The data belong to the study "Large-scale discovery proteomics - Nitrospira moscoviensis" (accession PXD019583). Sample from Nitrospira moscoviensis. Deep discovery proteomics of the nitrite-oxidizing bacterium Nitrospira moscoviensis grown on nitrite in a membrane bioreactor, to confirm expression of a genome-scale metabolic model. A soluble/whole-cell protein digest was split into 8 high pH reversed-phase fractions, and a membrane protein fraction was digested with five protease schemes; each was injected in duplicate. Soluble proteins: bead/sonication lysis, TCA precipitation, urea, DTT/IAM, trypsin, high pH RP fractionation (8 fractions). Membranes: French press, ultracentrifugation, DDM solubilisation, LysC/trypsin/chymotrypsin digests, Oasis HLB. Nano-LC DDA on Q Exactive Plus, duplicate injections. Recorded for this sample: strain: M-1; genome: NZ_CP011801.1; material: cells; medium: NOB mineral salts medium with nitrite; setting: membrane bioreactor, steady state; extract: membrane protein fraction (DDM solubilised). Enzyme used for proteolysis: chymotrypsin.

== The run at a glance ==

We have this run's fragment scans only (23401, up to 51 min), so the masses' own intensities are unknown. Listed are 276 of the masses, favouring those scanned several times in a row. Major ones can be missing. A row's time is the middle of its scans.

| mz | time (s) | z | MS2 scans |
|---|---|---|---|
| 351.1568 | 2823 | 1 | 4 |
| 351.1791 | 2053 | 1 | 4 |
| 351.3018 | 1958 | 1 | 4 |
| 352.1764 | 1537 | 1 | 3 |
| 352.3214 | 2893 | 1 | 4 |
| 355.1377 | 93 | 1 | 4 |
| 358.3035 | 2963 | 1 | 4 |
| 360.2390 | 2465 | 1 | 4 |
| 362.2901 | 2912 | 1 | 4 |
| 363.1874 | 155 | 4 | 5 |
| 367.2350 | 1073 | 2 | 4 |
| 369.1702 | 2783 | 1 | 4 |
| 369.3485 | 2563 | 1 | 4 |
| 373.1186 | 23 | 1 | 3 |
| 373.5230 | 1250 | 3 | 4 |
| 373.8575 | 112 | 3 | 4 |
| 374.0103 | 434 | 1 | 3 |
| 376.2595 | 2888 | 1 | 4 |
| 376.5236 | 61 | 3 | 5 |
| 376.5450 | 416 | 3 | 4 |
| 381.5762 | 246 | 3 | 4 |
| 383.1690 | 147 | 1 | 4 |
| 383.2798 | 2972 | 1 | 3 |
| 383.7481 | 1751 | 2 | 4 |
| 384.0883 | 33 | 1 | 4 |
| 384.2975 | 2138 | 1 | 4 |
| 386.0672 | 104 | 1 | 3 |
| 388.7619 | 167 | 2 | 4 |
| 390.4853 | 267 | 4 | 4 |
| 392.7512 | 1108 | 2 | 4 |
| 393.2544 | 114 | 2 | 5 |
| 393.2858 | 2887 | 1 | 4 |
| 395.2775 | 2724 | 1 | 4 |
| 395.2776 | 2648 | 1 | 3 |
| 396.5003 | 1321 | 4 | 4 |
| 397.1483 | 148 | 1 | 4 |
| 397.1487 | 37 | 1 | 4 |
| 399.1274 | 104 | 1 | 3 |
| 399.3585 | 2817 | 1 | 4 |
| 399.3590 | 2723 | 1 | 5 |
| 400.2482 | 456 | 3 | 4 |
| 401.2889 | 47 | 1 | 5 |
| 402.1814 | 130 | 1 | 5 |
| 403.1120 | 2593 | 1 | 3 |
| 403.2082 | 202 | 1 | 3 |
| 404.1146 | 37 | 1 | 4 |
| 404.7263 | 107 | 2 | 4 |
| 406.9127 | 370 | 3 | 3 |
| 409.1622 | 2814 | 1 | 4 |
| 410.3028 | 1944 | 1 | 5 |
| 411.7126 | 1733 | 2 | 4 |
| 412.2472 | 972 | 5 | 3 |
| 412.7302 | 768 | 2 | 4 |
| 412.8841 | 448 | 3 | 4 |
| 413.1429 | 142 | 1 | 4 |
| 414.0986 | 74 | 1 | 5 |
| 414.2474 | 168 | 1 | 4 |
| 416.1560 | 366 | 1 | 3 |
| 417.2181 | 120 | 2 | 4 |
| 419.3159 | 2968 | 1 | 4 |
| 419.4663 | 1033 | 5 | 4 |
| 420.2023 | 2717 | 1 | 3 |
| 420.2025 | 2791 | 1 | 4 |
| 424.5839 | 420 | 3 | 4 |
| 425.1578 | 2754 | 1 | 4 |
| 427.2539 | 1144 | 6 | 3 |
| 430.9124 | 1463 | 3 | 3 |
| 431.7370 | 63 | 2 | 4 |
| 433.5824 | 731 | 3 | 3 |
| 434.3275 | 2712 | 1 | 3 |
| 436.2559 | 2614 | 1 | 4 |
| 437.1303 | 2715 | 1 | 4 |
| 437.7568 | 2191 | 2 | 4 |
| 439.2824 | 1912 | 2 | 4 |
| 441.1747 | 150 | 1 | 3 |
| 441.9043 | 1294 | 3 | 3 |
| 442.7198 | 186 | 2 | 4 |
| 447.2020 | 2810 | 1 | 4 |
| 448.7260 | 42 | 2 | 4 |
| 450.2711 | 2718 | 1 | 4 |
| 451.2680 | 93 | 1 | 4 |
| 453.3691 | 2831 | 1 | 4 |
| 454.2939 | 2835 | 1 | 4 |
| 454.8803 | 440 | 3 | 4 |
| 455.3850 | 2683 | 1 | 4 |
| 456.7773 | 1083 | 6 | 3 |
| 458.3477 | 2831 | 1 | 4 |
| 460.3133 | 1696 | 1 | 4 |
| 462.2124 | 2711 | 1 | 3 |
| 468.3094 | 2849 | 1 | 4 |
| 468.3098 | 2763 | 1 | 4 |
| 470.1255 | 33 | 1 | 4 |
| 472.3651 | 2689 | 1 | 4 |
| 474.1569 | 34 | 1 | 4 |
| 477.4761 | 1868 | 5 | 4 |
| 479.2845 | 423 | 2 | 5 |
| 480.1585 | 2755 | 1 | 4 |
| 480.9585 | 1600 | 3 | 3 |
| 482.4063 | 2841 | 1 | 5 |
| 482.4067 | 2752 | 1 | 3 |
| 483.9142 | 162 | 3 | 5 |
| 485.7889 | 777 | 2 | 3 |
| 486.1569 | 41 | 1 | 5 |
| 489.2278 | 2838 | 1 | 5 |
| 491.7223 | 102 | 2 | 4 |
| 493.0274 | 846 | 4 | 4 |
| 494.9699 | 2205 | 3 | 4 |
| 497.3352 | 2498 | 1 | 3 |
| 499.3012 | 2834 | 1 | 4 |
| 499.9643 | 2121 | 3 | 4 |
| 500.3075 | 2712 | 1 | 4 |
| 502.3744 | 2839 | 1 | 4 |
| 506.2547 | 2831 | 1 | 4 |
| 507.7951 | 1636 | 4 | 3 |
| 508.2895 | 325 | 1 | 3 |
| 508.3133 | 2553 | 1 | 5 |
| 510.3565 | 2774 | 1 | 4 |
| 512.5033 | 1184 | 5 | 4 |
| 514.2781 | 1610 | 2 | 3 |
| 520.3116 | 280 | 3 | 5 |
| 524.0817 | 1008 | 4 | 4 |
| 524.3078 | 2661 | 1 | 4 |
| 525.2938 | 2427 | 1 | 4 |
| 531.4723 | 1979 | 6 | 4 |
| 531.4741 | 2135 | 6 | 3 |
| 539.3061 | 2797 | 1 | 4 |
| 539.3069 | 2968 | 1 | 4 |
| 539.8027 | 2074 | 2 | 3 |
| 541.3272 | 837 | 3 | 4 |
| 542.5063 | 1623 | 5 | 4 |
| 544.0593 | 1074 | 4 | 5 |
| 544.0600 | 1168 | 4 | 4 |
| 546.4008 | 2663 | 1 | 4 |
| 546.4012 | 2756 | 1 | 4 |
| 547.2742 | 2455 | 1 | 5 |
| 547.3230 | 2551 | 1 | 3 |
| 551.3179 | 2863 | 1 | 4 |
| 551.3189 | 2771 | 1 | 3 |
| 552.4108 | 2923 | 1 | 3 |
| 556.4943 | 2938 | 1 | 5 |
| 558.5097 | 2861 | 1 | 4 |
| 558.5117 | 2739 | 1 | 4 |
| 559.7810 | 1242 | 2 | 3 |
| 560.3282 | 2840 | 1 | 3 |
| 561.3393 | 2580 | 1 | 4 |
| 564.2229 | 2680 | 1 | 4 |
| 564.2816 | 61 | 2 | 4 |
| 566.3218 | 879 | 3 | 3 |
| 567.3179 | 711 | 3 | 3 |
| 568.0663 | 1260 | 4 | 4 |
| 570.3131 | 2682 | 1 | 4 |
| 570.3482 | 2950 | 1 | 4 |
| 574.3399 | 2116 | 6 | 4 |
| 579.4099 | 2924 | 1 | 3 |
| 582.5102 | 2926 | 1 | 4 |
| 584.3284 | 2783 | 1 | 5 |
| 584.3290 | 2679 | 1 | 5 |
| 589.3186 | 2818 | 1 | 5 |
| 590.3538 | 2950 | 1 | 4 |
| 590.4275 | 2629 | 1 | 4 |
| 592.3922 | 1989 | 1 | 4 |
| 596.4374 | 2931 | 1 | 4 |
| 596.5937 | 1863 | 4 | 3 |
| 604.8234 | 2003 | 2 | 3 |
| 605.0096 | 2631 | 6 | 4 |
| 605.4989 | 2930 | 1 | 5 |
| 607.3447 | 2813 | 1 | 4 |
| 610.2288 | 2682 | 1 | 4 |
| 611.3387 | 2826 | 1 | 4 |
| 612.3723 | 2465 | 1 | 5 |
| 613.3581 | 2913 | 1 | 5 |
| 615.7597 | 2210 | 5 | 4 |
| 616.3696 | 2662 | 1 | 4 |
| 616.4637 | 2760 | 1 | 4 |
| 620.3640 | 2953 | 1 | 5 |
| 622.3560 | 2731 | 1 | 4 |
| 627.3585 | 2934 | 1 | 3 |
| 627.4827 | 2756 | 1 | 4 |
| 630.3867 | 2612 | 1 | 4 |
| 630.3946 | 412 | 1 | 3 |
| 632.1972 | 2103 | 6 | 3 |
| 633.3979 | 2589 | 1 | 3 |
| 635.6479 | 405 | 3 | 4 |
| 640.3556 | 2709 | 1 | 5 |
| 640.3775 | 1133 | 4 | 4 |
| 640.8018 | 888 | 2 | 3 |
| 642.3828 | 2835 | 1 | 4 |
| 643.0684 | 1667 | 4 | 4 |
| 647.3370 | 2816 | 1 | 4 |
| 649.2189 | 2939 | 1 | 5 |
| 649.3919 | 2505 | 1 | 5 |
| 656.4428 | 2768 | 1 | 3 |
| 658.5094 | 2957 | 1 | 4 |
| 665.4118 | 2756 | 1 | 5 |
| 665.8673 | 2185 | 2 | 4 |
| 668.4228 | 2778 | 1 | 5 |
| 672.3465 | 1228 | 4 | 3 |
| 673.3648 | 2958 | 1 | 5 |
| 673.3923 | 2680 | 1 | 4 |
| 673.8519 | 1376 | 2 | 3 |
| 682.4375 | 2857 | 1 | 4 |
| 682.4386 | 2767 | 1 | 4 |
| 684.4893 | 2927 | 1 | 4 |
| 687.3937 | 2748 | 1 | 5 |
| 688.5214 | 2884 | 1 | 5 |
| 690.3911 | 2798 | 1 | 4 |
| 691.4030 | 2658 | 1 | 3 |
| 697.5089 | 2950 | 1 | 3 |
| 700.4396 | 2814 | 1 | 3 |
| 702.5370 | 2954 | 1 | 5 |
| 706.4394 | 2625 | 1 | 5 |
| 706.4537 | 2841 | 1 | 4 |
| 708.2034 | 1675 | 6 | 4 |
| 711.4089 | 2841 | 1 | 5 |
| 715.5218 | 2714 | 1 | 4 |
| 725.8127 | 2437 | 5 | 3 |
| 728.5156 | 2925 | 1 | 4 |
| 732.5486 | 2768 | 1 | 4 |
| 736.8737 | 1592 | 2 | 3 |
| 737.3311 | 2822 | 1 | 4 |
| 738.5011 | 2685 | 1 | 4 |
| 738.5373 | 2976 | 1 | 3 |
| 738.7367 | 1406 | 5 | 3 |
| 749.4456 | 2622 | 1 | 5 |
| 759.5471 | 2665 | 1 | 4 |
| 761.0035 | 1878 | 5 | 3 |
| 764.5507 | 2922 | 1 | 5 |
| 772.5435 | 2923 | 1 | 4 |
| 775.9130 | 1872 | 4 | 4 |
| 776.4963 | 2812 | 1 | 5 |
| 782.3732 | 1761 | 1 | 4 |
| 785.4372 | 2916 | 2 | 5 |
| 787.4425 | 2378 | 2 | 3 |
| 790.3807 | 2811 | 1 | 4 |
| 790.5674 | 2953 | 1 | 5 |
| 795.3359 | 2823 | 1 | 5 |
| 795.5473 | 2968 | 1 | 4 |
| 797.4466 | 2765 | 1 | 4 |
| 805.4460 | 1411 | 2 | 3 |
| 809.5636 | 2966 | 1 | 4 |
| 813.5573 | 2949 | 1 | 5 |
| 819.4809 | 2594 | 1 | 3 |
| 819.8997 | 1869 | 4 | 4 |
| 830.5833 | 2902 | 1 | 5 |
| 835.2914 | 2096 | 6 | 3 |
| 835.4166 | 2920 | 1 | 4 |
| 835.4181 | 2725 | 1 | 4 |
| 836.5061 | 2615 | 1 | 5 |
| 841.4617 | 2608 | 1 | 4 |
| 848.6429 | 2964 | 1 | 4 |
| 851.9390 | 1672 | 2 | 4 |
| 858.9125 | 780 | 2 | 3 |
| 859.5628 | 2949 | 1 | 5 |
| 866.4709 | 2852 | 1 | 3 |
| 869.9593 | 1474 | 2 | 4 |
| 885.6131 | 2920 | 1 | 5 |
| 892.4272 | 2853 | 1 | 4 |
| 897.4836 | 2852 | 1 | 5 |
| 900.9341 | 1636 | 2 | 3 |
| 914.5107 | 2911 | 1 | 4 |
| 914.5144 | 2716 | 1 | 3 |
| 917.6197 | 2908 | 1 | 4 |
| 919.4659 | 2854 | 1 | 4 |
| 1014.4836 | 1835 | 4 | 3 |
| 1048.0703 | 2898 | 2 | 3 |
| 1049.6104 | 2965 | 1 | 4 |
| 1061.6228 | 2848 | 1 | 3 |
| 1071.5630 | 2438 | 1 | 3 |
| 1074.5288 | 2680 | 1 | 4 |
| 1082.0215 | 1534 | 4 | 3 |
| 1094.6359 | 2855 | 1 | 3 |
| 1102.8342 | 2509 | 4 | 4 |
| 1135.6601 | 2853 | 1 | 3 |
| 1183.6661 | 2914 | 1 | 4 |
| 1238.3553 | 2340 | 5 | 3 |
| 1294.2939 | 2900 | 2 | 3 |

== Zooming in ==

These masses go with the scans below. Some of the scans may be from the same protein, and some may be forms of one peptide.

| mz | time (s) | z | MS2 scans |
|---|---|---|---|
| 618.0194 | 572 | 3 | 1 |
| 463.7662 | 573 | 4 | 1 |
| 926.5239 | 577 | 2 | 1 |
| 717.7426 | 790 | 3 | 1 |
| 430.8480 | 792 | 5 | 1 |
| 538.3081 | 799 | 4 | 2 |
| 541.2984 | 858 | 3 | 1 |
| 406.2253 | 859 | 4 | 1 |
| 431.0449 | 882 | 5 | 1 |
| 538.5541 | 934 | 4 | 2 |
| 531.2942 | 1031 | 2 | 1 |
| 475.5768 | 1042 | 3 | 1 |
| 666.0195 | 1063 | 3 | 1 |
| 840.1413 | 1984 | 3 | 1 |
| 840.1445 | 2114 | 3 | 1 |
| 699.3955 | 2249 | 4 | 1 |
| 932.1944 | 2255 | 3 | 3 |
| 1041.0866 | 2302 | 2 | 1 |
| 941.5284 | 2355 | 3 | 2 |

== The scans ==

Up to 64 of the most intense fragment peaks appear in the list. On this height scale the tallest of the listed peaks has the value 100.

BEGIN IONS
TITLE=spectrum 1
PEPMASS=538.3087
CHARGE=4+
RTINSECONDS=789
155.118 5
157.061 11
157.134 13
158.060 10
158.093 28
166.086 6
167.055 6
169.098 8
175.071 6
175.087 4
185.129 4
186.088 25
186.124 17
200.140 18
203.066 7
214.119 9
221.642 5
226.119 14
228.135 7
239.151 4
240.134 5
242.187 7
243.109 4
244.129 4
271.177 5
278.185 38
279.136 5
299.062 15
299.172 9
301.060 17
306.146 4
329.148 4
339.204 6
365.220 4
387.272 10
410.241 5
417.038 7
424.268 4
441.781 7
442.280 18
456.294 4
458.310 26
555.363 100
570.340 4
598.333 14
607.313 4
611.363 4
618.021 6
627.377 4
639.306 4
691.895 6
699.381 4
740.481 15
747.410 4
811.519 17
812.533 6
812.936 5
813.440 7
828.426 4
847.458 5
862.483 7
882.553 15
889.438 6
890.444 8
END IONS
Top candidate: NALKVNQEENKAAGKPAVRL
Est. probability: 0.99
From: ATP synthase subunit beta (atpD, A0A0K2G7Z8)
Assignments: 157.134 (internal AL-CO) | 158.093 (a2+) | 169.098 (internal PA) | 185.129 (internal AL) | 186.088 (b2+) | 186.124 (internal GK) | 200.140 (internal KA) | 214.119 (internal VN) | 242.187 (internal LK) | 243.109 (internal NQ) | 271.177 (y8+++) | 278.185 (y5++) | 299.172 (b3+) | 387.272 (y3+) | 410.241 (b4-NH3+) | 424.268 (internal PAVR) | 441.781 (y9++) | 458.310 (y4+) | 555.363 (y5+) | 618.021 (y17+++) | 627.377 (y12++) | 691.895 (y13++) | 740.481 (y7+) | 747.410 (y14-NH3++) | 811.519 (y8+) | 862.483 (y16++) | 882.553 (y9+)

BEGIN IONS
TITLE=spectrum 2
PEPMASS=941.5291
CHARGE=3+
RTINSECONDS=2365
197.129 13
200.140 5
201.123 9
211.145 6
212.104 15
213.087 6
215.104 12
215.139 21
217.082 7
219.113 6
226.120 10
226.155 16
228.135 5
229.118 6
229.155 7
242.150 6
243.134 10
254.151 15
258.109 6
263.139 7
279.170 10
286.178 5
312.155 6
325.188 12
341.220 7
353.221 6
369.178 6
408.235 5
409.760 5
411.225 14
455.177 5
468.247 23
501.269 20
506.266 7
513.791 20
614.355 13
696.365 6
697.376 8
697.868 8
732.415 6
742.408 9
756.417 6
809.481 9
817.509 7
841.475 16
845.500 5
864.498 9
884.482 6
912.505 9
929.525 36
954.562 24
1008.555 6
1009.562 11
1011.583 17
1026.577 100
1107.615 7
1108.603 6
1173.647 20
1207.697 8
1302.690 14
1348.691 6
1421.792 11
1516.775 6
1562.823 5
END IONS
Top candidate: (fo)-STGKVIQVIGPVVDVEFPPGRLPNIY
Est. probability: 0.65
Alternatives: S(fo)TGKVIQVIGPVVDVEFPPGRLPNIY [0.10]; ST(fo)GKVIQVIGPVVDVEFPPGRLPNIY [0.10]; anything else [0.15]
From: ATP synthase subunit beta (atpD, A0A0K2G7Z8)
Assignments under the best match: 197.129 (internal PV) | 200.140 (internal QV-CO) | 201.123 (internal VE-CO) | 211.145 (internal LP) | 212.104 (internal PN) | 215.104 (internal VD) | 217.082 (b2+) | 228.135 (internal QV) | 229.118 (internal VE) | 242.150 (internal IQ) | 254.151 (internal GPV) | 325.188 (internal LPN) | 341.220 (internal VIQ) | 353.221 (internal GPVV) | 408.235 (internal PPGR) | 411.225 (internal PVVD) | 501.269 (b5+) | 506.266 (y4+) | 513.791 (y9++) | 614.355 (b6+) | 742.408 (b7+) | 841.475 (b8+) | 912.505 (y8-NH3+) | 929.525 (y8+) | 954.562 (b9+) | 1009.562 (y9-NH3+) | 1011.583 (b10+) | 1026.577 (y9+) | 1173.647 (y10+) | 1207.697 (b12+) | 1302.690 (y11+) | 1421.792 (b14+) | 1516.775 (y13+)

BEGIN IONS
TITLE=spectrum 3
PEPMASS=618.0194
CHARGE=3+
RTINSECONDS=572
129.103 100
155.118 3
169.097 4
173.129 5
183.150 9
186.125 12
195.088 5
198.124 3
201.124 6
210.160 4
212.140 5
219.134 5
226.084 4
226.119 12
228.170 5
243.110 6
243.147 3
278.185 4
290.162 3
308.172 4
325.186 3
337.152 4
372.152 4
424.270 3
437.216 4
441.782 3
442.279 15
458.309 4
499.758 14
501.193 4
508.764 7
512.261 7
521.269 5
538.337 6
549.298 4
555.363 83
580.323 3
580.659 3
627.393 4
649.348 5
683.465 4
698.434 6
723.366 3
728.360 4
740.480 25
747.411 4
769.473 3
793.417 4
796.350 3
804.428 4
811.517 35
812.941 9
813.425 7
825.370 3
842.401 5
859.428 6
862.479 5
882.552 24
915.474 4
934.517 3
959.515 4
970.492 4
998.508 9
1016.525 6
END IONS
Against scan 1, this peptide measures about 298.17 Da lighter. Shared peaks include scan 1's y4+, y5+, y5++, y7+, y8+, y9+, y9++ and y16++.
Top candidate: KVNQEENKAAGKPAVRL
Est. probability: 0.99
From: ATP synthase subunit beta (atpD, A0A0K2G7Z8)
Assignments: 169.097 (internal PA) | 186.125 (internal GK) | 210.160 (b2-H2O+) | 228.170 (b2+) | 243.110 (internal NQ) | 243.147 (internal NK) | 278.185 (y5++) | 325.186 (b3-NH3+) | 372.152 (internal NQE) | 424.270 (internal PAVR) | 441.782 (y9++) | 458.309 (y4+) | 501.193 (internal NQEE) | 512.261 (b9-H2O++) | 521.269 (b9++) | 538.337 (y5-NH3+) | 555.363 (y5+) | 649.348 (b12++) | 728.360 (b6+) | 740.480 (y7+) | 747.411 (y14-NH3++) | 804.428 (y15-NH3++) | 811.517 (y8+) | 812.941 (y15++) | 825.370 (b7-NH3+) | 842.401 (b7+) | 862.479 (y16++) | 882.552 (y9+) | 970.492 (b8+)

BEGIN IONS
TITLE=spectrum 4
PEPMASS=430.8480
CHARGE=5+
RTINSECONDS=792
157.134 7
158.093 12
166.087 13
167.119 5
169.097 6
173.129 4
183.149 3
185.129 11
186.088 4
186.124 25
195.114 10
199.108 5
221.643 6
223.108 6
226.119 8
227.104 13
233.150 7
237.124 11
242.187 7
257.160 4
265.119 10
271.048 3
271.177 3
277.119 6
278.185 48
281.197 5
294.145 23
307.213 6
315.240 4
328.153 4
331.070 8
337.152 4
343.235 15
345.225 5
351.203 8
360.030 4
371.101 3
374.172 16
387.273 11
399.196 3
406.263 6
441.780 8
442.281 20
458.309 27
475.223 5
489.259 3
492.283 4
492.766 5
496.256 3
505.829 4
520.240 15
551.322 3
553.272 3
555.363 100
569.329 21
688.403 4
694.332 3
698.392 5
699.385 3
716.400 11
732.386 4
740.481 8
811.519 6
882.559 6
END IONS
The same neutral mass as scan 1, at another charge and at about the same time. The peaks in common include that scan's y4+, y5+, y5++, y7+, y8+, y8+++, y9+ and y9++.
Top candidate: NALKVNQEENKAAGKPAVRL
Est. probability: 0.90
From: ATP synthase subunit beta (atpD, A0A0K2G7Z8)
Assignments: 158.093 (a2+) | 186.088 (b2+) | 257.160 (internal AGK) | 271.177 (y8+++) | 278.185 (y5++) | 387.273 (y3+) | 406.263 (y8++) | 441.780 (y9++) | 458.309 (y4+) | 505.829 (y10++) | 555.363 (y5+) | 740.481 (y7+) | 811.519 (y8+) | 882.559 (y9+)

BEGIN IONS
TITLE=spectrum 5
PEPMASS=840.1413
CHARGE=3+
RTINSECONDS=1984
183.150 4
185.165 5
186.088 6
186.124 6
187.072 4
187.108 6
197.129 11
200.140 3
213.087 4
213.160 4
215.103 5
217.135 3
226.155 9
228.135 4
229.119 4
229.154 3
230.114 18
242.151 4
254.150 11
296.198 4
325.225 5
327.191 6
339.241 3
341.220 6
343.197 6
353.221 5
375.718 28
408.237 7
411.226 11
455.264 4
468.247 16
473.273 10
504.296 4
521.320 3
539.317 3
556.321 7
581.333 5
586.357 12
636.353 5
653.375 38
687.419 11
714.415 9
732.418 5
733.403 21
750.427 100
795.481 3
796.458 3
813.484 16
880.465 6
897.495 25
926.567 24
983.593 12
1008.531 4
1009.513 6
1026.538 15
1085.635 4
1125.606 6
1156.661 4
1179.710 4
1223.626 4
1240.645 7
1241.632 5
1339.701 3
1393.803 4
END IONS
Top candidate: STGKVIQVIGPVVDVEFPPGRLPN
Est. probability: 0.99
From: ATP synthase subunit beta (atpD, A0A0K2G7Z8)
Assignments: 185.165 (internal VI-CO) | 186.124 (internal GK) | 187.108 (internal VD-CO) | 197.129 (internal PV) | 213.087 (y2-NH3+) | 213.160 (internal VI) | 215.103 (internal VD) | 228.135 (b5-H2O++) | 229.119 (internal VE) | 230.114 (y2+) | 242.151 (internal IQ) | 254.150 (internal GPV) | 296.198 (internal PVV) | 327.191 (y6++) | 341.220 (internal VIQ) | 343.197 (y3+) | 353.221 (internal GPVV) | 375.718 (y7++) | 408.237 (internal PPGR) | 411.226 (internal PVVD) | 455.264 (b5-H2O+) | 473.273 (b5+) | 521.320 (internal PPGRL) | 556.321 (y5+) | 586.357 (b6+) | 636.353 (y6-NH3+) | 653.375 (y6+) | 714.415 (b7+) | 733.403 (y7-NH3+) | 750.427 (y7+) | 795.481 (b8-H2O+) | 796.458 (b8-NH3+) | 813.484 (b8+) | 880.465 (y8-NH3+) | 897.495 (y8+) | 926.567 (b9+) | 983.593 (b10+) | 1008.531 (y9-H2O+) | 1009.513 (y9-NH3+) | 1026.538 (y9+) | 1125.606 (y10+) | 1156.661 (y22-H2O++) | 1179.710 (b12+) | 1339.701 (y12+) | 1393.803 (b14+)

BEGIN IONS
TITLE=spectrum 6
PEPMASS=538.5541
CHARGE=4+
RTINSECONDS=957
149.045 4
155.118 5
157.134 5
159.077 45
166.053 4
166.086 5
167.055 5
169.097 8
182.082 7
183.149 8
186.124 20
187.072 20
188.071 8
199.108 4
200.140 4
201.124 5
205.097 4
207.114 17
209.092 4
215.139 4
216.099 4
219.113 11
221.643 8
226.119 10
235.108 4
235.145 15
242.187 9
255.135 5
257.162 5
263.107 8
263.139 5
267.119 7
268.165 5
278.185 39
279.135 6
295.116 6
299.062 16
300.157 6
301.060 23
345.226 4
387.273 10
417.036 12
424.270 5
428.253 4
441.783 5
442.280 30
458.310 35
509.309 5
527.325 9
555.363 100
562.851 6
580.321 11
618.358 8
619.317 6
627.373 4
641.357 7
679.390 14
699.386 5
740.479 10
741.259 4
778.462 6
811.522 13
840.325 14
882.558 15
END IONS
Relative to scan 1, this peptide measures about 0.98 Da heavier. The peaks in common include that scan's y4+, y5+, y5++, y7+, y8+, y9+, y9++ and y12++. Shifted by that mass: scan 1's b2+ to 187.072, b3+ to 300.157.
Top candidate: N(deam)ALKVNQEENKAAGKPAVRL
Est. probability: 0.98
From: ATP synthase subunit beta (atpD, A0A0K2G7Z8)
Assignments: 159.077 (a2+) | 169.097 (internal PA) | 186.124 (internal GK) | 187.072 (b2+) | 200.140 (internal KA) | 242.187 (internal LK) | 257.162 (internal AGK) | 268.165 (internal PAV) | 278.185 (y5++) | 300.157 (b3+) | 387.273 (y3+) | 424.270 (internal PAVR) | 428.253 (b4+) | 441.783 (y9++) | 458.310 (y4+) | 509.309 (b5-H2O+) | 527.325 (b5+) | 555.363 (y5+) | 562.851 (y11++) | 627.373 (y12++) | 641.357 (b6+) | 679.390 (y19+++) | 740.479 (y7+) | 811.522 (y8+) | 882.558 (y9+)

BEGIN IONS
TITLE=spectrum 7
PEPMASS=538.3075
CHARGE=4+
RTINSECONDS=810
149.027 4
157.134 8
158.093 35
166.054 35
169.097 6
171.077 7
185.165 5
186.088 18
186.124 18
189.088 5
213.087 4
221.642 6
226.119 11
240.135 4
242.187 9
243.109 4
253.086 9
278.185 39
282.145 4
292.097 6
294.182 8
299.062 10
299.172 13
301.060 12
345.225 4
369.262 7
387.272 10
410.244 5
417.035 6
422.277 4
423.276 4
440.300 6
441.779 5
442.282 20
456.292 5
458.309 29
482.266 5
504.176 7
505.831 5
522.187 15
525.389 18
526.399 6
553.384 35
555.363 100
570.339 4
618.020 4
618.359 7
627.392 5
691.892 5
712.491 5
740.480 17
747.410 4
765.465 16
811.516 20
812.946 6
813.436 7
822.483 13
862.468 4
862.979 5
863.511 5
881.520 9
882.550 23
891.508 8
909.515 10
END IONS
The same neutral mass as scan 4, in a different charge state and at about the same time. The peaks in common include that scan's y4+, y5+, y5++, y7+, y8+, y9+, y9++ and y10++.
Top candidate: NALKVNQEENKAAGKPAVRL
Est. probability: 0.99
From: ATP synthase subunit beta (atpD, A0A0K2G7Z8)
Assignments: 158.093 (a2+) | 169.097 (internal PA) | 186.088 (b2+) | 186.124 (internal GK) | 242.187 (internal LK) | 243.109 (internal NQ) | 278.185 (y5++) | 282.145 (b3-NH3+) | 299.172 (b3+) | 369.262 (y3-H2O+) | 387.272 (y3+) | 410.244 (b4-NH3+) | 440.300 (y4-H2O+) | 441.779 (y9++) | 458.309 (y4+) | 505.831 (y10++) | 555.363 (y5+) | 618.020 (y17+++) | 618.359 (y17+++ isotope) | 691.892 (y13++) | 740.480 (y7+) | 747.410 (y14-NH3++) | 811.516 (y8+) | 812.946 (y15++) | 882.550 (y9+)

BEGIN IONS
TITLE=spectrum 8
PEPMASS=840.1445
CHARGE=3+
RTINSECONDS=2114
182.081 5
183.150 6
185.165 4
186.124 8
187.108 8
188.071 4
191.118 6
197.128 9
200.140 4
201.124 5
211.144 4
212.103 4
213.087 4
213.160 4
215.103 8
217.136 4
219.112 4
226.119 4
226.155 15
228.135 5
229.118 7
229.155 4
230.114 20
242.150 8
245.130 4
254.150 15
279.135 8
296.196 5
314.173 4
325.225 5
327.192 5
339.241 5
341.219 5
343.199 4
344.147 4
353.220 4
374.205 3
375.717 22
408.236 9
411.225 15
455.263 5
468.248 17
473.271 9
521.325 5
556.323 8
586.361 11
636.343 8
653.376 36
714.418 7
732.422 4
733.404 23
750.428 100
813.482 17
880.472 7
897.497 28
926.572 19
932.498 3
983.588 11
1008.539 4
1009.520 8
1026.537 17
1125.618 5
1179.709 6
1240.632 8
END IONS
The same precursor as scan 5, but 2 min later. The peaks in common include scan 5's y5+, y6+, y6++, y7+, y7++, y8+, y9+ and y10+.
Top candidate: STGKVIQVIGPVVDVEFPPGRLPN
Est. probability: 0.99
From: ATP synthase subunit beta (atpD, A0A0K2G7Z8)
Assignments: 183.150 (internal LP-CO) | 185.165 (internal VI-CO) | 186.124 (internal GK) | 187.108 (internal VD-CO) | 197.128 (internal PV) | 201.124 (internal VE-CO) | 211.144 (internal LP) | 212.103 (y2-H2O+) | 213.087 (y2-NH3+) | 213.160 (internal VI) | 215.103 (internal VD) | 217.136 (internal FP-CO) | 228.135 (b5-H2O++) | 229.118 (internal VE) | 230.114 (y2+) | 242.150 (internal IQ) | 245.130 (internal FP) | 254.150 (internal GPV) | 296.196 (internal PVV) | 314.173 (internal VVD) | 327.192 (y6++) | 341.219 (internal VIQ) | 343.199 (y3+) | 344.147 (internal DVE) | 353.220 (internal GPVV) | 374.205 (b4+) | 375.717 (y7++) | 408.236 (internal PPGR) | 411.225 (internal PVVD) | 455.263 (b5-H2O+) | 473.271 (b5+) | 521.325 (internal PPGRL) | 556.323 (y5+) | 586.361 (b6+) | 636.343 (y6-NH3+) | 653.376 (y6+) | 714.418 (b7+) | 733.404 (y7-NH3+) | 750.428 (y7+) | 813.482 (b8+) | 880.472 (y8-NH3+) | 897.497 (y8+) | 926.572 (b9+) | 983.588 (b10+) | 1008.539 (y9-H2O+) | 1009.520 (y9-NH3+) | 1026.537 (y9+) | 1125.618 (y10+) | 1179.709 (b12+) | 1240.632 (y11+)

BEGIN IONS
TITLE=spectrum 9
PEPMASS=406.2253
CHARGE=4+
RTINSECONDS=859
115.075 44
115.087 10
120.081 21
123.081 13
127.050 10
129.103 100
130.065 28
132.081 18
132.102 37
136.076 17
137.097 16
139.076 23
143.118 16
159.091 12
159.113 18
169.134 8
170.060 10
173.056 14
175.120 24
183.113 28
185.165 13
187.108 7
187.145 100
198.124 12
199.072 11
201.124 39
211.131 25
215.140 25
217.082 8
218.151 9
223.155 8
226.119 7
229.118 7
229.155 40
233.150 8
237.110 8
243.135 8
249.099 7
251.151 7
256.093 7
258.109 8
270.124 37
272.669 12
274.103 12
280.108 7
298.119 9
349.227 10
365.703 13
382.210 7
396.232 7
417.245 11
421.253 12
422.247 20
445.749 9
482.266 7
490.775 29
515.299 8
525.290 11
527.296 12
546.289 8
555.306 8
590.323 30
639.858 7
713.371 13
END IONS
Top candidate: TLEVAQHLGENRVR
Est. probability: 0.99
From: ATP synthase subunit beta (atpD, A0A0K2G7Z8)
Assignments: 175.120 (y1+) | 187.145 (a2+) | 215.140 (b2+) | 272.669 (y4++) | 365.703 (y6++) | 422.247 (y7++) | 482.266 (y8-NH3++) | 490.775 (y8++) | 546.289 (y9-NH3++) | 590.323 (y10++) | 639.858 (y11++) | 713.371 (y6-NH3+)

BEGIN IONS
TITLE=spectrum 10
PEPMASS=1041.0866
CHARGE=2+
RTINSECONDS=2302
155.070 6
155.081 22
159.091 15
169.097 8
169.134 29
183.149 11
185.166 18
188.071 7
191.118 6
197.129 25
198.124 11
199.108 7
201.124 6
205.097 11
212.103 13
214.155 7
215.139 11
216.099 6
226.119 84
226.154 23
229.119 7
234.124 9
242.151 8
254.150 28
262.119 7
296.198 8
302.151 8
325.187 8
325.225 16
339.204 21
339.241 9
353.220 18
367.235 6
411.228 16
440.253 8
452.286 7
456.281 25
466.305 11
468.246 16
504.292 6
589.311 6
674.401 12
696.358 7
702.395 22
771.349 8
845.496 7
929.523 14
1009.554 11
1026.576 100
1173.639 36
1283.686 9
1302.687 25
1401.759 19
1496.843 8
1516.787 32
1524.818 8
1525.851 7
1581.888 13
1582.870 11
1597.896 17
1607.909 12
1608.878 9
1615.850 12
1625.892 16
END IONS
Top candidate: VIGPVVDVEFPPGRLPNIY
Est. probability: 0.90
From: ATP synthase subunit beta (atpD, A0A0K2G7Z8)
Assignments: 185.166 (a2+) | 254.150 (internal GPV) | 296.198 (internal PVV) | 325.187 (internal LPN) | 339.241 (a4+) | 353.220 (internal GPVV) | 367.235 (b4+) | 411.228 (internal PVVD) | 466.305 (b5+) | 929.523 (y8+) | 1009.554 (y9-NH3+) | 1026.576 (y9+) | 1173.639 (y10+) | 1302.687 (y11+) | 1401.759 (y12+) | 1516.787 (y13+) | 1615.850 (y14+)

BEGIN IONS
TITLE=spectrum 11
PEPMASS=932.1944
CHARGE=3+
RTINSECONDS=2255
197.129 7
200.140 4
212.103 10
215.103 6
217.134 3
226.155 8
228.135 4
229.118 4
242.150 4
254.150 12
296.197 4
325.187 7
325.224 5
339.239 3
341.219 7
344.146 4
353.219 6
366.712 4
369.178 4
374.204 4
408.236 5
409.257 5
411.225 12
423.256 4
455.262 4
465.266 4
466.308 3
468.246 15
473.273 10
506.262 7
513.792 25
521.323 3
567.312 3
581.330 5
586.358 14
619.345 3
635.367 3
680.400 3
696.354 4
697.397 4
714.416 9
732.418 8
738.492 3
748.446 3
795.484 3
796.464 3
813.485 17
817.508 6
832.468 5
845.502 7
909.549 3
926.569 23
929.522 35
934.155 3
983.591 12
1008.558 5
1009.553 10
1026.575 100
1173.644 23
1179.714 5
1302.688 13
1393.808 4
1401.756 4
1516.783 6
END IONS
Against scan 8, the neutral mass is about 276.15 Da heavier. Recurring here: that scan's b4+, b5+, b6+, b7+, b8+, b9+, b10+ and b12+. Shifted by that mass, divided by the ion's charge: scan 8's y2+ to 506.262 (y4+ here), y3+ to 619.345 (y5+ here), y5+ to 832.468 (y7+ here), y6+ to 929.522 (y8+ here), y6++ to 465.266 (y8++ here).
Top candidate: STGKVIQVIGPVVDVEFPPGRLPNIY
Est. probability: 0.99
From: ATP synthase subunit beta (atpD, A0A0K2G7Z8)
Assignments: 197.129 (internal PV) | 212.103 (internal PN) | 215.103 (internal VD) | 228.135 (b5-H2O++) | 229.118 (internal VE) | 242.150 (internal IQ) | 254.150 (internal GPV) | 296.197 (internal PVV) | 325.187 (internal LPN) | 341.219 (internal VIQ) | 344.146 (internal DVE) | 353.219 (internal GPVV) | 374.204 (b4+) | 408.236 (internal PPGR) | 411.225 (internal PVVD) | 455.262 (b5-H2O+) | 465.266 (y8++) | 473.273 (b5+) | 506.262 (y4+) | 513.792 (y9++) | 521.323 (internal PPGRL) | 586.358 (b6+) | 619.345 (y5+) | 635.367 (internal PGRLPN) | 714.416 (b7+) | 796.464 (b8-NH3+) | 813.485 (b8+) | 832.468 (y7+) | 909.549 (b9-NH3+) | 926.569 (b9+) | 929.522 (y8+) | 983.591 (b10+) | 1009.553 (y9-NH3+) | 1026.575 (y9+) | 1173.644 (y10+) | 1179.714 (b12+) | 1302.688 (y11+) | 1393.808 (b14+) | 1401.756 (y12+) | 1516.783 (y13+)

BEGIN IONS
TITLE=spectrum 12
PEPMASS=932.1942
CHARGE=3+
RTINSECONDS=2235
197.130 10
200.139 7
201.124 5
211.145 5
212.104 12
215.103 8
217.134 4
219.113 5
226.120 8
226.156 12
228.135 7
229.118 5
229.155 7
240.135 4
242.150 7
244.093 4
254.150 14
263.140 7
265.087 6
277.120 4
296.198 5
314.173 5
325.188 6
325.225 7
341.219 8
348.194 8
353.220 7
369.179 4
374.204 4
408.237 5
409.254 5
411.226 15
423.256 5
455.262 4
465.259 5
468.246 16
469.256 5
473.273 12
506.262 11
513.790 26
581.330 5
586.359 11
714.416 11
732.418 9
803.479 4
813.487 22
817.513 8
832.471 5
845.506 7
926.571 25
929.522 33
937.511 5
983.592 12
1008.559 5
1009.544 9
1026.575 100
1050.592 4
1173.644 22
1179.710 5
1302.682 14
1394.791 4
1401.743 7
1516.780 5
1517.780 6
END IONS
Same precursor as scan 11 and at about the same time. Shared peaks include that scan's y7+, y8+, y9+, y9++, y10+, y11+, y12+ and y13+.
Top candidate: STGKVIQVIGPVVDVEFPPGRLPNIY
Est. probability: 0.99
From: ATP synthase subunit beta (atpD, A0A0K2G7Z8)
Assignments: 197.130 (internal PV) | 201.124 (internal VE-CO) | 211.145 (internal LP) | 212.104 (internal PN) | 215.103 (internal VD) | 228.135 (b5-H2O++) | 229.118 (internal VE) | 242.150 (internal IQ) | 254.150 (internal GPV) | 277.120 (internal EF) | 296.198 (internal PVV) | 314.173 (internal VVD) | 325.188 (internal LPN) | 341.219 (internal VIQ) | 353.220 (internal GPVV) | 374.204 (b4+) | 408.237 (internal PPGR) | 411.226 (internal PVVD) | 455.262 (b5-H2O+) | 473.273 (b5+) | 506.262 (y4+) | 513.790 (y9++) | 586.359 (b6+) | 714.416 (b7+) | 813.487 (b8+) | 832.471 (y7+) | 926.571 (b9+) | 929.522 (y8+) | 983.592 (b10+) | 1009.544 (y9-NH3+) | 1026.575 (y9+) | 1173.644 (y10+) | 1179.710 (b12+) | 1302.682 (y11+) | 1401.743 (y12+) | 1516.780 (y13+) | 1517.780 (y13+ isotope)

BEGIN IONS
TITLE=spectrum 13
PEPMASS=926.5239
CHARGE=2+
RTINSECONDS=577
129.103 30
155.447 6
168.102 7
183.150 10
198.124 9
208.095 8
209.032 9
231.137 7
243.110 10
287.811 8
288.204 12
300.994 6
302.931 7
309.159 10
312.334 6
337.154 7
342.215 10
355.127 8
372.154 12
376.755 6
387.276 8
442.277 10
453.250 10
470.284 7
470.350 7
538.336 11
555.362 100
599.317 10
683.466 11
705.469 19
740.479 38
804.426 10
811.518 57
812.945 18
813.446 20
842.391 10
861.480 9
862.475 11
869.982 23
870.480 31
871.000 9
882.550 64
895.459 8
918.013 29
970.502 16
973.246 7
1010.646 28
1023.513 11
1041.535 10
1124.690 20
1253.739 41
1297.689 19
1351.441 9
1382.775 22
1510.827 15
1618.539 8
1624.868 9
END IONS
Same neutral mass as scan 3, in a different charge state and at about the same time. The peaks in common include scan 3's b7+, b8+, y5+, y7+, y8+, y9+, y15++ and y16++.
Top candidate: KVNQEENKAAGKPAVRL
Est. probability: 0.99
From: ATP synthase subunit beta (atpD, A0A0K2G7Z8)
Assignments: 243.110 (internal NQ) | 288.204 (y2+) | 342.215 (b3+) | 372.154 (internal NQE) | 387.276 (y3+) | 453.250 (b4-NH3+) | 538.336 (y5-NH3+) | 555.362 (y5+) | 599.317 (b5+) | 683.466 (y6+) | 740.479 (y7+) | 804.426 (y15-NH3++) | 811.518 (y8+) | 812.945 (y15++) | 813.446 (y15++ isotope) | 842.391 (b7+) | 862.475 (y16++) | 882.550 (y9+) | 918.013 (p-NH3++) | 970.502 (b8+) | 1010.646 (y10+) | 1023.513 (b9-H2O+) | 1041.535 (b9+) | 1124.690 (y11+) | 1253.739 (y12+) | 1297.689 (b12+) | 1382.775 (y13+) | 1510.827 (y14+) | 1624.868 (y15+)

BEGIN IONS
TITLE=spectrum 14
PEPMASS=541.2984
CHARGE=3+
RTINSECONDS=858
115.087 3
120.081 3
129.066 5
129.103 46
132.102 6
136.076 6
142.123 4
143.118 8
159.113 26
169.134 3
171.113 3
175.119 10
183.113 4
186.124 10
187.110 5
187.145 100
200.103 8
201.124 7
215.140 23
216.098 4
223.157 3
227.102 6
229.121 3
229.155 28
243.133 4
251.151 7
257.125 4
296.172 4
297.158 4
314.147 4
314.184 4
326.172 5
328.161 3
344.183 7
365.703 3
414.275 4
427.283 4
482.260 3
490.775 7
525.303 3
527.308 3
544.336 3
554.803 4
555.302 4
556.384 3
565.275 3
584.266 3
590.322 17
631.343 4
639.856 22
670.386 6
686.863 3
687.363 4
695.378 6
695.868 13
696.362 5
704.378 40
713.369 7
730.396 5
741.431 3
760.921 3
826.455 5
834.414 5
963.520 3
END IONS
Same neutral mass as scan 9, at another charge and at about the same time. The peaks in common include that scan's b2+, y1+, y6++, y8++, y10++ and y11++.
Top candidate: TLEVAQHLGENRVR
Est. probability: 0.99
From: ATP synthase subunit beta (atpD, A0A0K2G7Z8)
Assignments: 143.118 (internal VA-CO) | 171.113 (internal VA) | 175.119 (y1+) | 187.145 (a2+) | 200.103 (internal AQ) | 215.140 (b2+) | 223.157 (internal HL-CO) | 243.133 (internal LE) | 251.151 (internal HL) | 326.172 (b3-H2O+) | 344.183 (b3+) | 365.703 (y6++) | 482.260 (y8-NH3++) | 490.775 (y8++) | 527.308 (y4-NH3+) | 544.336 (y4+) | 554.803 (y9++) | 555.302 (y9++ isotope) | 590.322 (y10++) | 631.343 (y11-NH3++) | 639.856 (y11++) | 695.378 (y12-H2O++) | 695.868 (y12-NH3++) | 704.378 (y12++) | 713.369 (y6-NH3+) | 730.396 (y6+) | 760.921 (y13++) | 826.455 (y7-NH3+) | 963.520 (y8-NH3+)

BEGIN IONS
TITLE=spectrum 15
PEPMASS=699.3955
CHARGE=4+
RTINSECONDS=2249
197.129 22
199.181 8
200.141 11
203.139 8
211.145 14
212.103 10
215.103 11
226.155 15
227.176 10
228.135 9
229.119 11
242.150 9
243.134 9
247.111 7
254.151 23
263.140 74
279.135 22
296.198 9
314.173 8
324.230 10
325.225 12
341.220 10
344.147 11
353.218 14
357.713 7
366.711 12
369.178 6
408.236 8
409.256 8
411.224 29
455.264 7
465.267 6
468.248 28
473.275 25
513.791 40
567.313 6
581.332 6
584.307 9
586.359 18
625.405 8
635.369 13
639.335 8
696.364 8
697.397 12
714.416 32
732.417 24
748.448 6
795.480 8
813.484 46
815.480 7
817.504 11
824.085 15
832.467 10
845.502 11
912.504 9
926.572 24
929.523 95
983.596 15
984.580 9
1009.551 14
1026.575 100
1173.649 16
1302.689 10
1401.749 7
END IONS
The same neutral mass as scan 12, at another charge and at about the same time. Shared peaks include scan 12's b10+, y7+, y8+, y9+, y9++, y10+, y11+ and y12+.
Top candidate: STGKVIQVIGPVVDVEFPPGRLPNIY
Est. probability: 0.90
From: ATP synthase subunit beta (atpD, A0A0K2G7Z8)
Assignments: 197.129 (internal PV) | 211.145 (internal LP) | 212.103 (internal PN) | 215.103 (internal VD) | 228.135 (b5-H2O++) | 229.119 (internal VE) | 242.150 (internal IQ) | 254.151 (internal GPV) | 296.198 (internal PVV) | 314.173 (internal VVD) | 341.220 (internal VIQ) | 344.147 (internal DVE) | 353.218 (internal GPVV) | 357.713 (b7++) | 408.236 (internal PPGR) | 411.224 (internal PVVD) | 455.264 (b5-H2O+) | 465.267 (y8++) | 473.275 (b5+) | 513.791 (y9++) | 586.359 (b6+) | 639.335 (internal PVVDVE) | 697.397 (b14++) | 714.416 (b7+) | 795.480 (b8-H2O+) | 813.484 (b8+) | 832.467 (y7+) | 912.504 (y8-NH3+) | 926.572 (b9+) | 929.523 (y8+) | 983.596 (b10+) | 1009.551 (y9-NH3+) | 1026.575 (y9+) | 1173.649 (y10+) | 1302.689 (y11+) | 1401.749 (y12+)

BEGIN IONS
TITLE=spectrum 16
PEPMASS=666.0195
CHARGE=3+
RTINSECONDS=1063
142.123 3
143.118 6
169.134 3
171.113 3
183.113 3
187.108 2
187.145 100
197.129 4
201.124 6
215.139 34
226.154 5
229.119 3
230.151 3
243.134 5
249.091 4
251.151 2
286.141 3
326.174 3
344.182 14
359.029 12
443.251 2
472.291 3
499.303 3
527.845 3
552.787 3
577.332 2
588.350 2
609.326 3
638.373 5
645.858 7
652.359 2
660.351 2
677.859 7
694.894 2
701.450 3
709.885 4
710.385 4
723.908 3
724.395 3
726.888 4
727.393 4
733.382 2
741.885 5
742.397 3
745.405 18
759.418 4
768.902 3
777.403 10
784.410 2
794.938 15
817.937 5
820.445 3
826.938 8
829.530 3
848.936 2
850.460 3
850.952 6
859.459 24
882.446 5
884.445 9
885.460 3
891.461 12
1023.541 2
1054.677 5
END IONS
Against scan 14, the neutral mass is about 374.16 Da heavier. Shared peaks include that scan's b2+ and b3+. Shifted by that mass, divided by the ion's charge: that scan's y6++ to 552.787 (y10++ here), y8++ to 677.859 (y12++ here), y9++ to 741.885 (y13++ here), y10++ to 777.403 (y14++ here), y11++ to 826.938 (y15++ here).
Top candidate: TLEVAQHLGENRVRGVAM(ox)
Est. probability: 0.90
From: ATP synthase subunit beta (atpD, A0A0K2G7Z8)
Assignments: 143.118 (internal VA-CO) | 171.113 (internal VA) | 187.145 (a2+) | 197.129 (b2-H2O+) | 201.124 (internal EV-CO) | 215.139 (b2+) | 229.119 (internal EV) | 243.134 (internal LE) | 251.151 (internal HL) | 326.174 (b3-H2O+) | 344.182 (b3+) | 443.251 (b4+) | 552.787 (y10++) | 609.326 (y11++) | 645.858 (y12-CH4SO++) | 677.859 (y12++) | 709.885 (y13-CH4SO++) | 710.385 (y13-CH4SO++ isotope) | 724.395 (b13++) | 741.885 (y13++) | 745.405 (y14-CH4SO++) | 777.403 (y14++) | 794.938 (y15-CH4SO++) | 817.937 (y15-H2O++) | 826.938 (y15++) | 859.459 (y16-CH4SO++) | 891.461 (y16++)

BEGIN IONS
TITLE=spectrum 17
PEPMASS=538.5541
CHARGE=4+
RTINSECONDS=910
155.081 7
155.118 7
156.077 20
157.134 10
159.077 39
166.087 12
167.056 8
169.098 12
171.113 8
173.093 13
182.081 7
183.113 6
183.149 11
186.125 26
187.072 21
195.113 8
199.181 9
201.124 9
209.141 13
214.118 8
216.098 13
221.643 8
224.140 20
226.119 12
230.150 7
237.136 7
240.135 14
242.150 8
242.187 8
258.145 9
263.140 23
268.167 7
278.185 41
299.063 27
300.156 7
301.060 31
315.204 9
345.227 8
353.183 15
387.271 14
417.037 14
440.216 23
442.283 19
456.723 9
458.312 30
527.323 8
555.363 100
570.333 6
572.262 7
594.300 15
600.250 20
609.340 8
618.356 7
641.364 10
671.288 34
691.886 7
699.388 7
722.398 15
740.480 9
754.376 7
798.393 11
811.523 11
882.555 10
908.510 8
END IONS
Same precursor as scan 6. Shared peaks include scan 6's b6+, y3+, y4+, y5+, y5++, y7+, y8+ and y9+.
Top candidate: N(deam)ALKVNQEENKAAGKPAVRL
Est. probability: 0.98
From: ATP synthase subunit beta (atpD, A0A0K2G7Z8)
Assignments: 159.077 (a2+) | 187.072 (b2+) | 268.167 (internal PAV) | 278.185 (y5++) | 300.156 (b3+) | 387.271 (y3+) | 458.312 (y4+) | 527.323 (b5+) | 555.363 (y5+) | 641.364 (b6+) | 740.480 (y7+) | 811.523 (y8+) | 882.555 (y9+)

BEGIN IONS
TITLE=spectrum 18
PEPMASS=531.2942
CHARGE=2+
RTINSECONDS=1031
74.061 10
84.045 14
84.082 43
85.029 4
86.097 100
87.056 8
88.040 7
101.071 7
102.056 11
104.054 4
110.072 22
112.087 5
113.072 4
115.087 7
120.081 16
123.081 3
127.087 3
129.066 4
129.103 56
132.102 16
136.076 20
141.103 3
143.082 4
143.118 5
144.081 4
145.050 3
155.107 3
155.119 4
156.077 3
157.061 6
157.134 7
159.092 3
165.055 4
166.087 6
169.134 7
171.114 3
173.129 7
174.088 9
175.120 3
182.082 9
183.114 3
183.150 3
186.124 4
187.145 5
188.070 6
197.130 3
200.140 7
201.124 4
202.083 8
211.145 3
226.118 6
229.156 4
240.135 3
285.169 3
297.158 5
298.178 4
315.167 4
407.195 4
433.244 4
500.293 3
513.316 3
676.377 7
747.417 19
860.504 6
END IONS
Top candidate: NSIAIRPQY
Est. probability: 0.70
Alternatives: anything else [0.30]
From: Transmembrane protein (NITMOv2_0427, A0A0K2G7D0), if the peptide is right
Assignments: 84.045 (imm Q-NH3) | 86.097 (imm L/I) | 87.056 (a1+) | 101.071 (imm Q) | 112.087 (imm R-NH3) | 136.076 (imm Y) | 174.088 (a2+) | 182.082 (y1+) | 202.083 (b2+) | 297.158 (b3-H2O+) | 315.167 (b3+) | 407.195 (y3+) | 676.377 (y5+) | 747.417 (y6+) | 860.504 (y7+)

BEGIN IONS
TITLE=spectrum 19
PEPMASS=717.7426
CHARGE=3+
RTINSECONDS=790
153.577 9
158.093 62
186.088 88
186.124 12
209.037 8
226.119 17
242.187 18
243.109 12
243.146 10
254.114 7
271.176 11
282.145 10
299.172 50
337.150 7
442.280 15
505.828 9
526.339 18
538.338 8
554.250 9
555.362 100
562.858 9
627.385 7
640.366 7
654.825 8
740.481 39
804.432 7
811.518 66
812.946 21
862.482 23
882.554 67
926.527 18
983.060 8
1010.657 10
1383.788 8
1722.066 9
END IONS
Top candidate: NALKVNQEENKAAGKPAVRL with an M+1 precursor
Est. probability: 0.99
From: ATP synthase subunit beta (atpD, A0A0K2G7Z8)
Assignments: 158.093 (a2+) | 186.088 (b2+) | 186.124 (internal GK) | 242.187 (internal LK) | 243.109 (internal NQ) | 243.146 (internal NK) | 271.176 (a3+) | 282.145 (b3-NH3+) | 299.172 (b3+) | 505.828 (y10++) | 526.339 (b5+) | 538.338 (y5-NH3+) | 555.362 (y5+) | 562.858 (y11++) | 740.481 (y7+) | 804.432 (y15-NH3++) | 811.518 (y8+) | 812.946 (y15++) | 862.482 (y16++) | 882.554 (y9+) | 926.527 (y17++) | 983.060 (y18++) | 1010.657 (y10+)

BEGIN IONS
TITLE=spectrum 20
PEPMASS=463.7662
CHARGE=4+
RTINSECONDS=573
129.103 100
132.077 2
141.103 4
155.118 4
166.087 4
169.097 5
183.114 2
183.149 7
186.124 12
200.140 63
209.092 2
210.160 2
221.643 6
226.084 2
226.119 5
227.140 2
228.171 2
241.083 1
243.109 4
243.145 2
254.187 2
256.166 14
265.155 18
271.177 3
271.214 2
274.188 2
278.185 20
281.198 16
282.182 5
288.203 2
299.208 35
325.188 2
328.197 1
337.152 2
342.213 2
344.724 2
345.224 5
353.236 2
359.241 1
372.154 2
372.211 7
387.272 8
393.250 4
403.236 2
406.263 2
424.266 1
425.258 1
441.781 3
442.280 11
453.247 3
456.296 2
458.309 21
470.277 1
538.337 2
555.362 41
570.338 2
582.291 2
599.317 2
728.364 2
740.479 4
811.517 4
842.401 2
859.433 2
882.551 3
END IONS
Same neutral mass as scan 3, at another charge and at about the same time. Shared peaks include that scan's b7+, y4+, y5+, y5++, y7+, y8+, y9+ and y9++.
Top candidate: KVNQEENKAAGKPAVRL
Est. probability: 0.99
From: ATP synthase subunit beta (atpD, A0A0K2G7Z8)
Assignments: 210.160 (b2-H2O+) | 228.171 (b2+) | 271.177 (y8+++) | 278.185 (y5++) | 288.203 (y2+) | 325.188 (b3-NH3+) | 328.197 (internal KAAG) | 342.213 (b3+) | 372.154 (internal NQE) | 387.272 (y3+) | 406.263 (y8++) | 424.266 (internal PAVR) | 441.781 (y9++) | 442.280 (a4+) | 453.247 (b4-NH3+) | 458.309 (y4+) | 470.277 (b4+) | 538.337 (y5-NH3+) | 555.362 (y5+) | 582.291 (b5-NH3+) | 599.317 (b5+) | 728.364 (b6+) | 740.479 (y7+) | 811.517 (y8+) | 842.401 (b7+) | 882.551 (y9+)

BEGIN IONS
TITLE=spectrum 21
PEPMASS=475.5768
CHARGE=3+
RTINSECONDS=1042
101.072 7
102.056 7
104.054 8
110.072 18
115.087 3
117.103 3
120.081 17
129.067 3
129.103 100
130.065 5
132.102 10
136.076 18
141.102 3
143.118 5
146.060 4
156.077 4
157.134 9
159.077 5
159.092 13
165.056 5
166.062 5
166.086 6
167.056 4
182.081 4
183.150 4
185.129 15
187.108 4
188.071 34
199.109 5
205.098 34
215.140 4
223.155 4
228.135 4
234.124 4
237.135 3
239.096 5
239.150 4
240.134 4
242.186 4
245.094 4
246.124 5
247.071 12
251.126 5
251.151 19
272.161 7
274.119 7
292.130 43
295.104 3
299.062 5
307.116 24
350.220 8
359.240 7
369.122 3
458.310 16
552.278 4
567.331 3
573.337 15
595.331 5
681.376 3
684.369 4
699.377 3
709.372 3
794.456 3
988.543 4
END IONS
Top candidate: IHVSDDGQDVRAL
Est. probability: 0.99
From: Transmembrane protein (NITMOv2_0427, A0A0K2G7D0)
Assignments: 101.072 (imm Q) | 110.072 (imm H) | 132.102 (y1+) | 185.129 (y2-H2O+) | 223.155 (a2+) | 251.151 (b2+) | 350.220 (b3+) | 359.240 (y3+) | 458.310 (y4+) | 552.278 (b5+) | 573.337 (y5+) | 684.369 (y6-NH3+)

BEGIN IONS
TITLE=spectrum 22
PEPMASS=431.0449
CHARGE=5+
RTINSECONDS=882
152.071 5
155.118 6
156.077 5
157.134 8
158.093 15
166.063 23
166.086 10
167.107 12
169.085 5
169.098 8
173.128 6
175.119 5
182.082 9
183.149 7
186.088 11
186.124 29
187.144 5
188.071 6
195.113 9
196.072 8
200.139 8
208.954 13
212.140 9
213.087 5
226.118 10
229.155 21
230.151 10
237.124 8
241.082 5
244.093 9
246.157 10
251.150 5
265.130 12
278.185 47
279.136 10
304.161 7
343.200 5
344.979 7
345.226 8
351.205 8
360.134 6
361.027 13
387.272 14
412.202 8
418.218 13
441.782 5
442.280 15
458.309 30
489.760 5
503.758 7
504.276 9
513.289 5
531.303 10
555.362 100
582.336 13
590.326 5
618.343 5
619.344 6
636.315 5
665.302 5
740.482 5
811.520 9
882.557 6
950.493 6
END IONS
Top candidate: NALKVN(deam)QEENKAAGKPAVRL
Est. probability: 0.35
Alternatives: NALKVNQEEN(deam)KAAGKPAVRL [0.35]; N(deam)ALKVNQEENKAAGKPAVRL [0.10]; NALKVNQ(deam)EENKAAGKPAVRL [0.10]
From: ATP synthase subunit beta (atpD, A0A0K2G7Z8)
Assignments under the best match: 158.093 (a2+) | 186.088 (b2+) | 278.185 (y5++) | 343.200 (internal KVN(deam)) | 387.272 (y3+) | 441.782 (y9++) | 458.309 (y4+) | 504.276 (y14+++) | 555.362 (y5+) | 618.343 (y17+++) | 740.482 (y7+) | 811.520 (y8+) | 882.557 (y9+)

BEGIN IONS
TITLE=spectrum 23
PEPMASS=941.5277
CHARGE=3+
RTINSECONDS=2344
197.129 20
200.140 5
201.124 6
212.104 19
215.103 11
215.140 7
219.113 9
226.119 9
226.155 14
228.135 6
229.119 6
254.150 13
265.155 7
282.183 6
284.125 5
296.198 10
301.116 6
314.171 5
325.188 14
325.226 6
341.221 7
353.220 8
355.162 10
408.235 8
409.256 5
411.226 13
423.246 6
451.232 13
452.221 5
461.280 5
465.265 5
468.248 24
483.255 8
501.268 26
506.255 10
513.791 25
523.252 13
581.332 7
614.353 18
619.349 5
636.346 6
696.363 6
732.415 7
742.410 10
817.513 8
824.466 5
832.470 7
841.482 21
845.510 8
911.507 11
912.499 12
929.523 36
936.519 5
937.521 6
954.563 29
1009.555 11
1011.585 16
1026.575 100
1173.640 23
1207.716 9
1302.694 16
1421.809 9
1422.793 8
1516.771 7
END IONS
Relative to scan 11, the neutral mass is about 28.00 Da heavier. The peaks in common include that scan's y7+, y8+, y8++, y9+, y9++, y10+, y11+ and y13+. Shifted by that mass: that scan's b5+ to 501.268, b6+ to 614.353, b7+ to 742.410, b8+ to 841.482, b9+ to 954.563.
Top candidate: (fo)-STGKVIQVIGPVVDVEFPPGRLPNIY
Est. probability: 0.75
Alternatives: anything else [0.25]
From: ATP synthase subunit beta (atpD, A0A0K2G7Z8), if the peptide is right
Assignments: 197.129 (internal PV) | 200.140 (internal QV-CO) | 201.124 (internal VE-CO) | 212.104 (internal PN) | 215.103 (internal VD) | 228.135 (internal QV) | 229.119 (internal VE) | 254.150 (internal GPV) | 296.198 (internal PVV) | 314.171 (internal VVD) | 325.188 (internal LPN) | 341.221 (internal VIQ) | 353.220 (internal GPVV) | 408.235 (internal PPGR) | 411.226 (internal PVVD) | 465.265 (y8++) | 483.255 (b5-H2O+) | 501.268 (b5+) | 513.791 (y9++) | 614.353 (b6+) | 619.349 (y5+) | 742.410 (b7+) | 832.470 (y7+) | 841.482 (b8+) | 912.499 (y8-NH3+) | 929.523 (y8+) | 954.563 (b9+) | 1009.555 (y9-NH3+) | 1011.585 (b10+) | 1026.575 (y9+) | 1173.640 (y10+) | 1207.716 (b12+) | 1302.694 (y11+) | 1421.809 (b14+) | 1516.771 (y13+)

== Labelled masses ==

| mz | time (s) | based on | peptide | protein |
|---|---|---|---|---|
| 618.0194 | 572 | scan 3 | KVNQEENKAAGKPAVRL | atpD |
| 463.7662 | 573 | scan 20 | KVNQEENKAAGKPAVRL | atpD |
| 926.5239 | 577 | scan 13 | KVNQEENKAAGKPAVRL | atpD |
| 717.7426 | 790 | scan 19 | NALKVNQEENKAAGKPAVRL with an M+1 precursor | atpD |
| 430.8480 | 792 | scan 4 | NALKVNQEENKAAGKPAVRL | atpD |
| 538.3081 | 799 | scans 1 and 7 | NALKVNQEENKAAGKPAVRL | atpD |
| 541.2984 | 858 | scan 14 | TLEVAQHLGENRVR | atpD |
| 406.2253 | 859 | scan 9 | TLEVAQHLGENRVR | atpD |
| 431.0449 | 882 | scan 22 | NALKVN(deam)QEENKAAGKPAVRL (uncertain) | atpD |
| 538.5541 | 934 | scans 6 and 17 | N(deam)ALKVNQEENKAAGKPAVRL | atpD |
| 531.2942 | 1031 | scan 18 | NSIAIRPQY (uncertain) | Transmembrane protein (A0A0K2G7D0), if the peptide is right |
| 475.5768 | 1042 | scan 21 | IHVSDDGQDVRAL | Transmembrane protein (A0A0K2G7D0) |
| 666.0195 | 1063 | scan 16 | TLEVAQHLGENRVRGVAM(ox) | atpD |
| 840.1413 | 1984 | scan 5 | STGKVIQVIGPVVDVEFPPGRLPN | atpD |
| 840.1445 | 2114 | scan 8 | STGKVIQVIGPVVDVEFPPGRLPN | atpD |
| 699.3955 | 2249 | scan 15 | STGKVIQVIGPVVDVEFPPGRLPNIY | atpD |
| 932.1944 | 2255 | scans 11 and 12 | STGKVIQVIGPVVDVEFPPGRLPNIY | atpD |
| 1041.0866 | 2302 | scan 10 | VIGPVVDVEFPPGRLPNIY | atpD |
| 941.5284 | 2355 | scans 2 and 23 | (fo)-STGKVIQVIGPVVDVEFPPGRLPNIY (uncertain) | atpD, if the peptide is right |

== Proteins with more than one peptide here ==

- Scans 1, 2, 3, 4, 5, 6, 7, 8, 9, 10, 11, 12, 13, 14, 15, 16, 17, 19, 20 and 22: 7 peptides of ATP synthase subunit beta (atpD, A0A0K2G7Z8). These scans cover residues 2-65 of its 480 residues. Scan 23 may belong here too.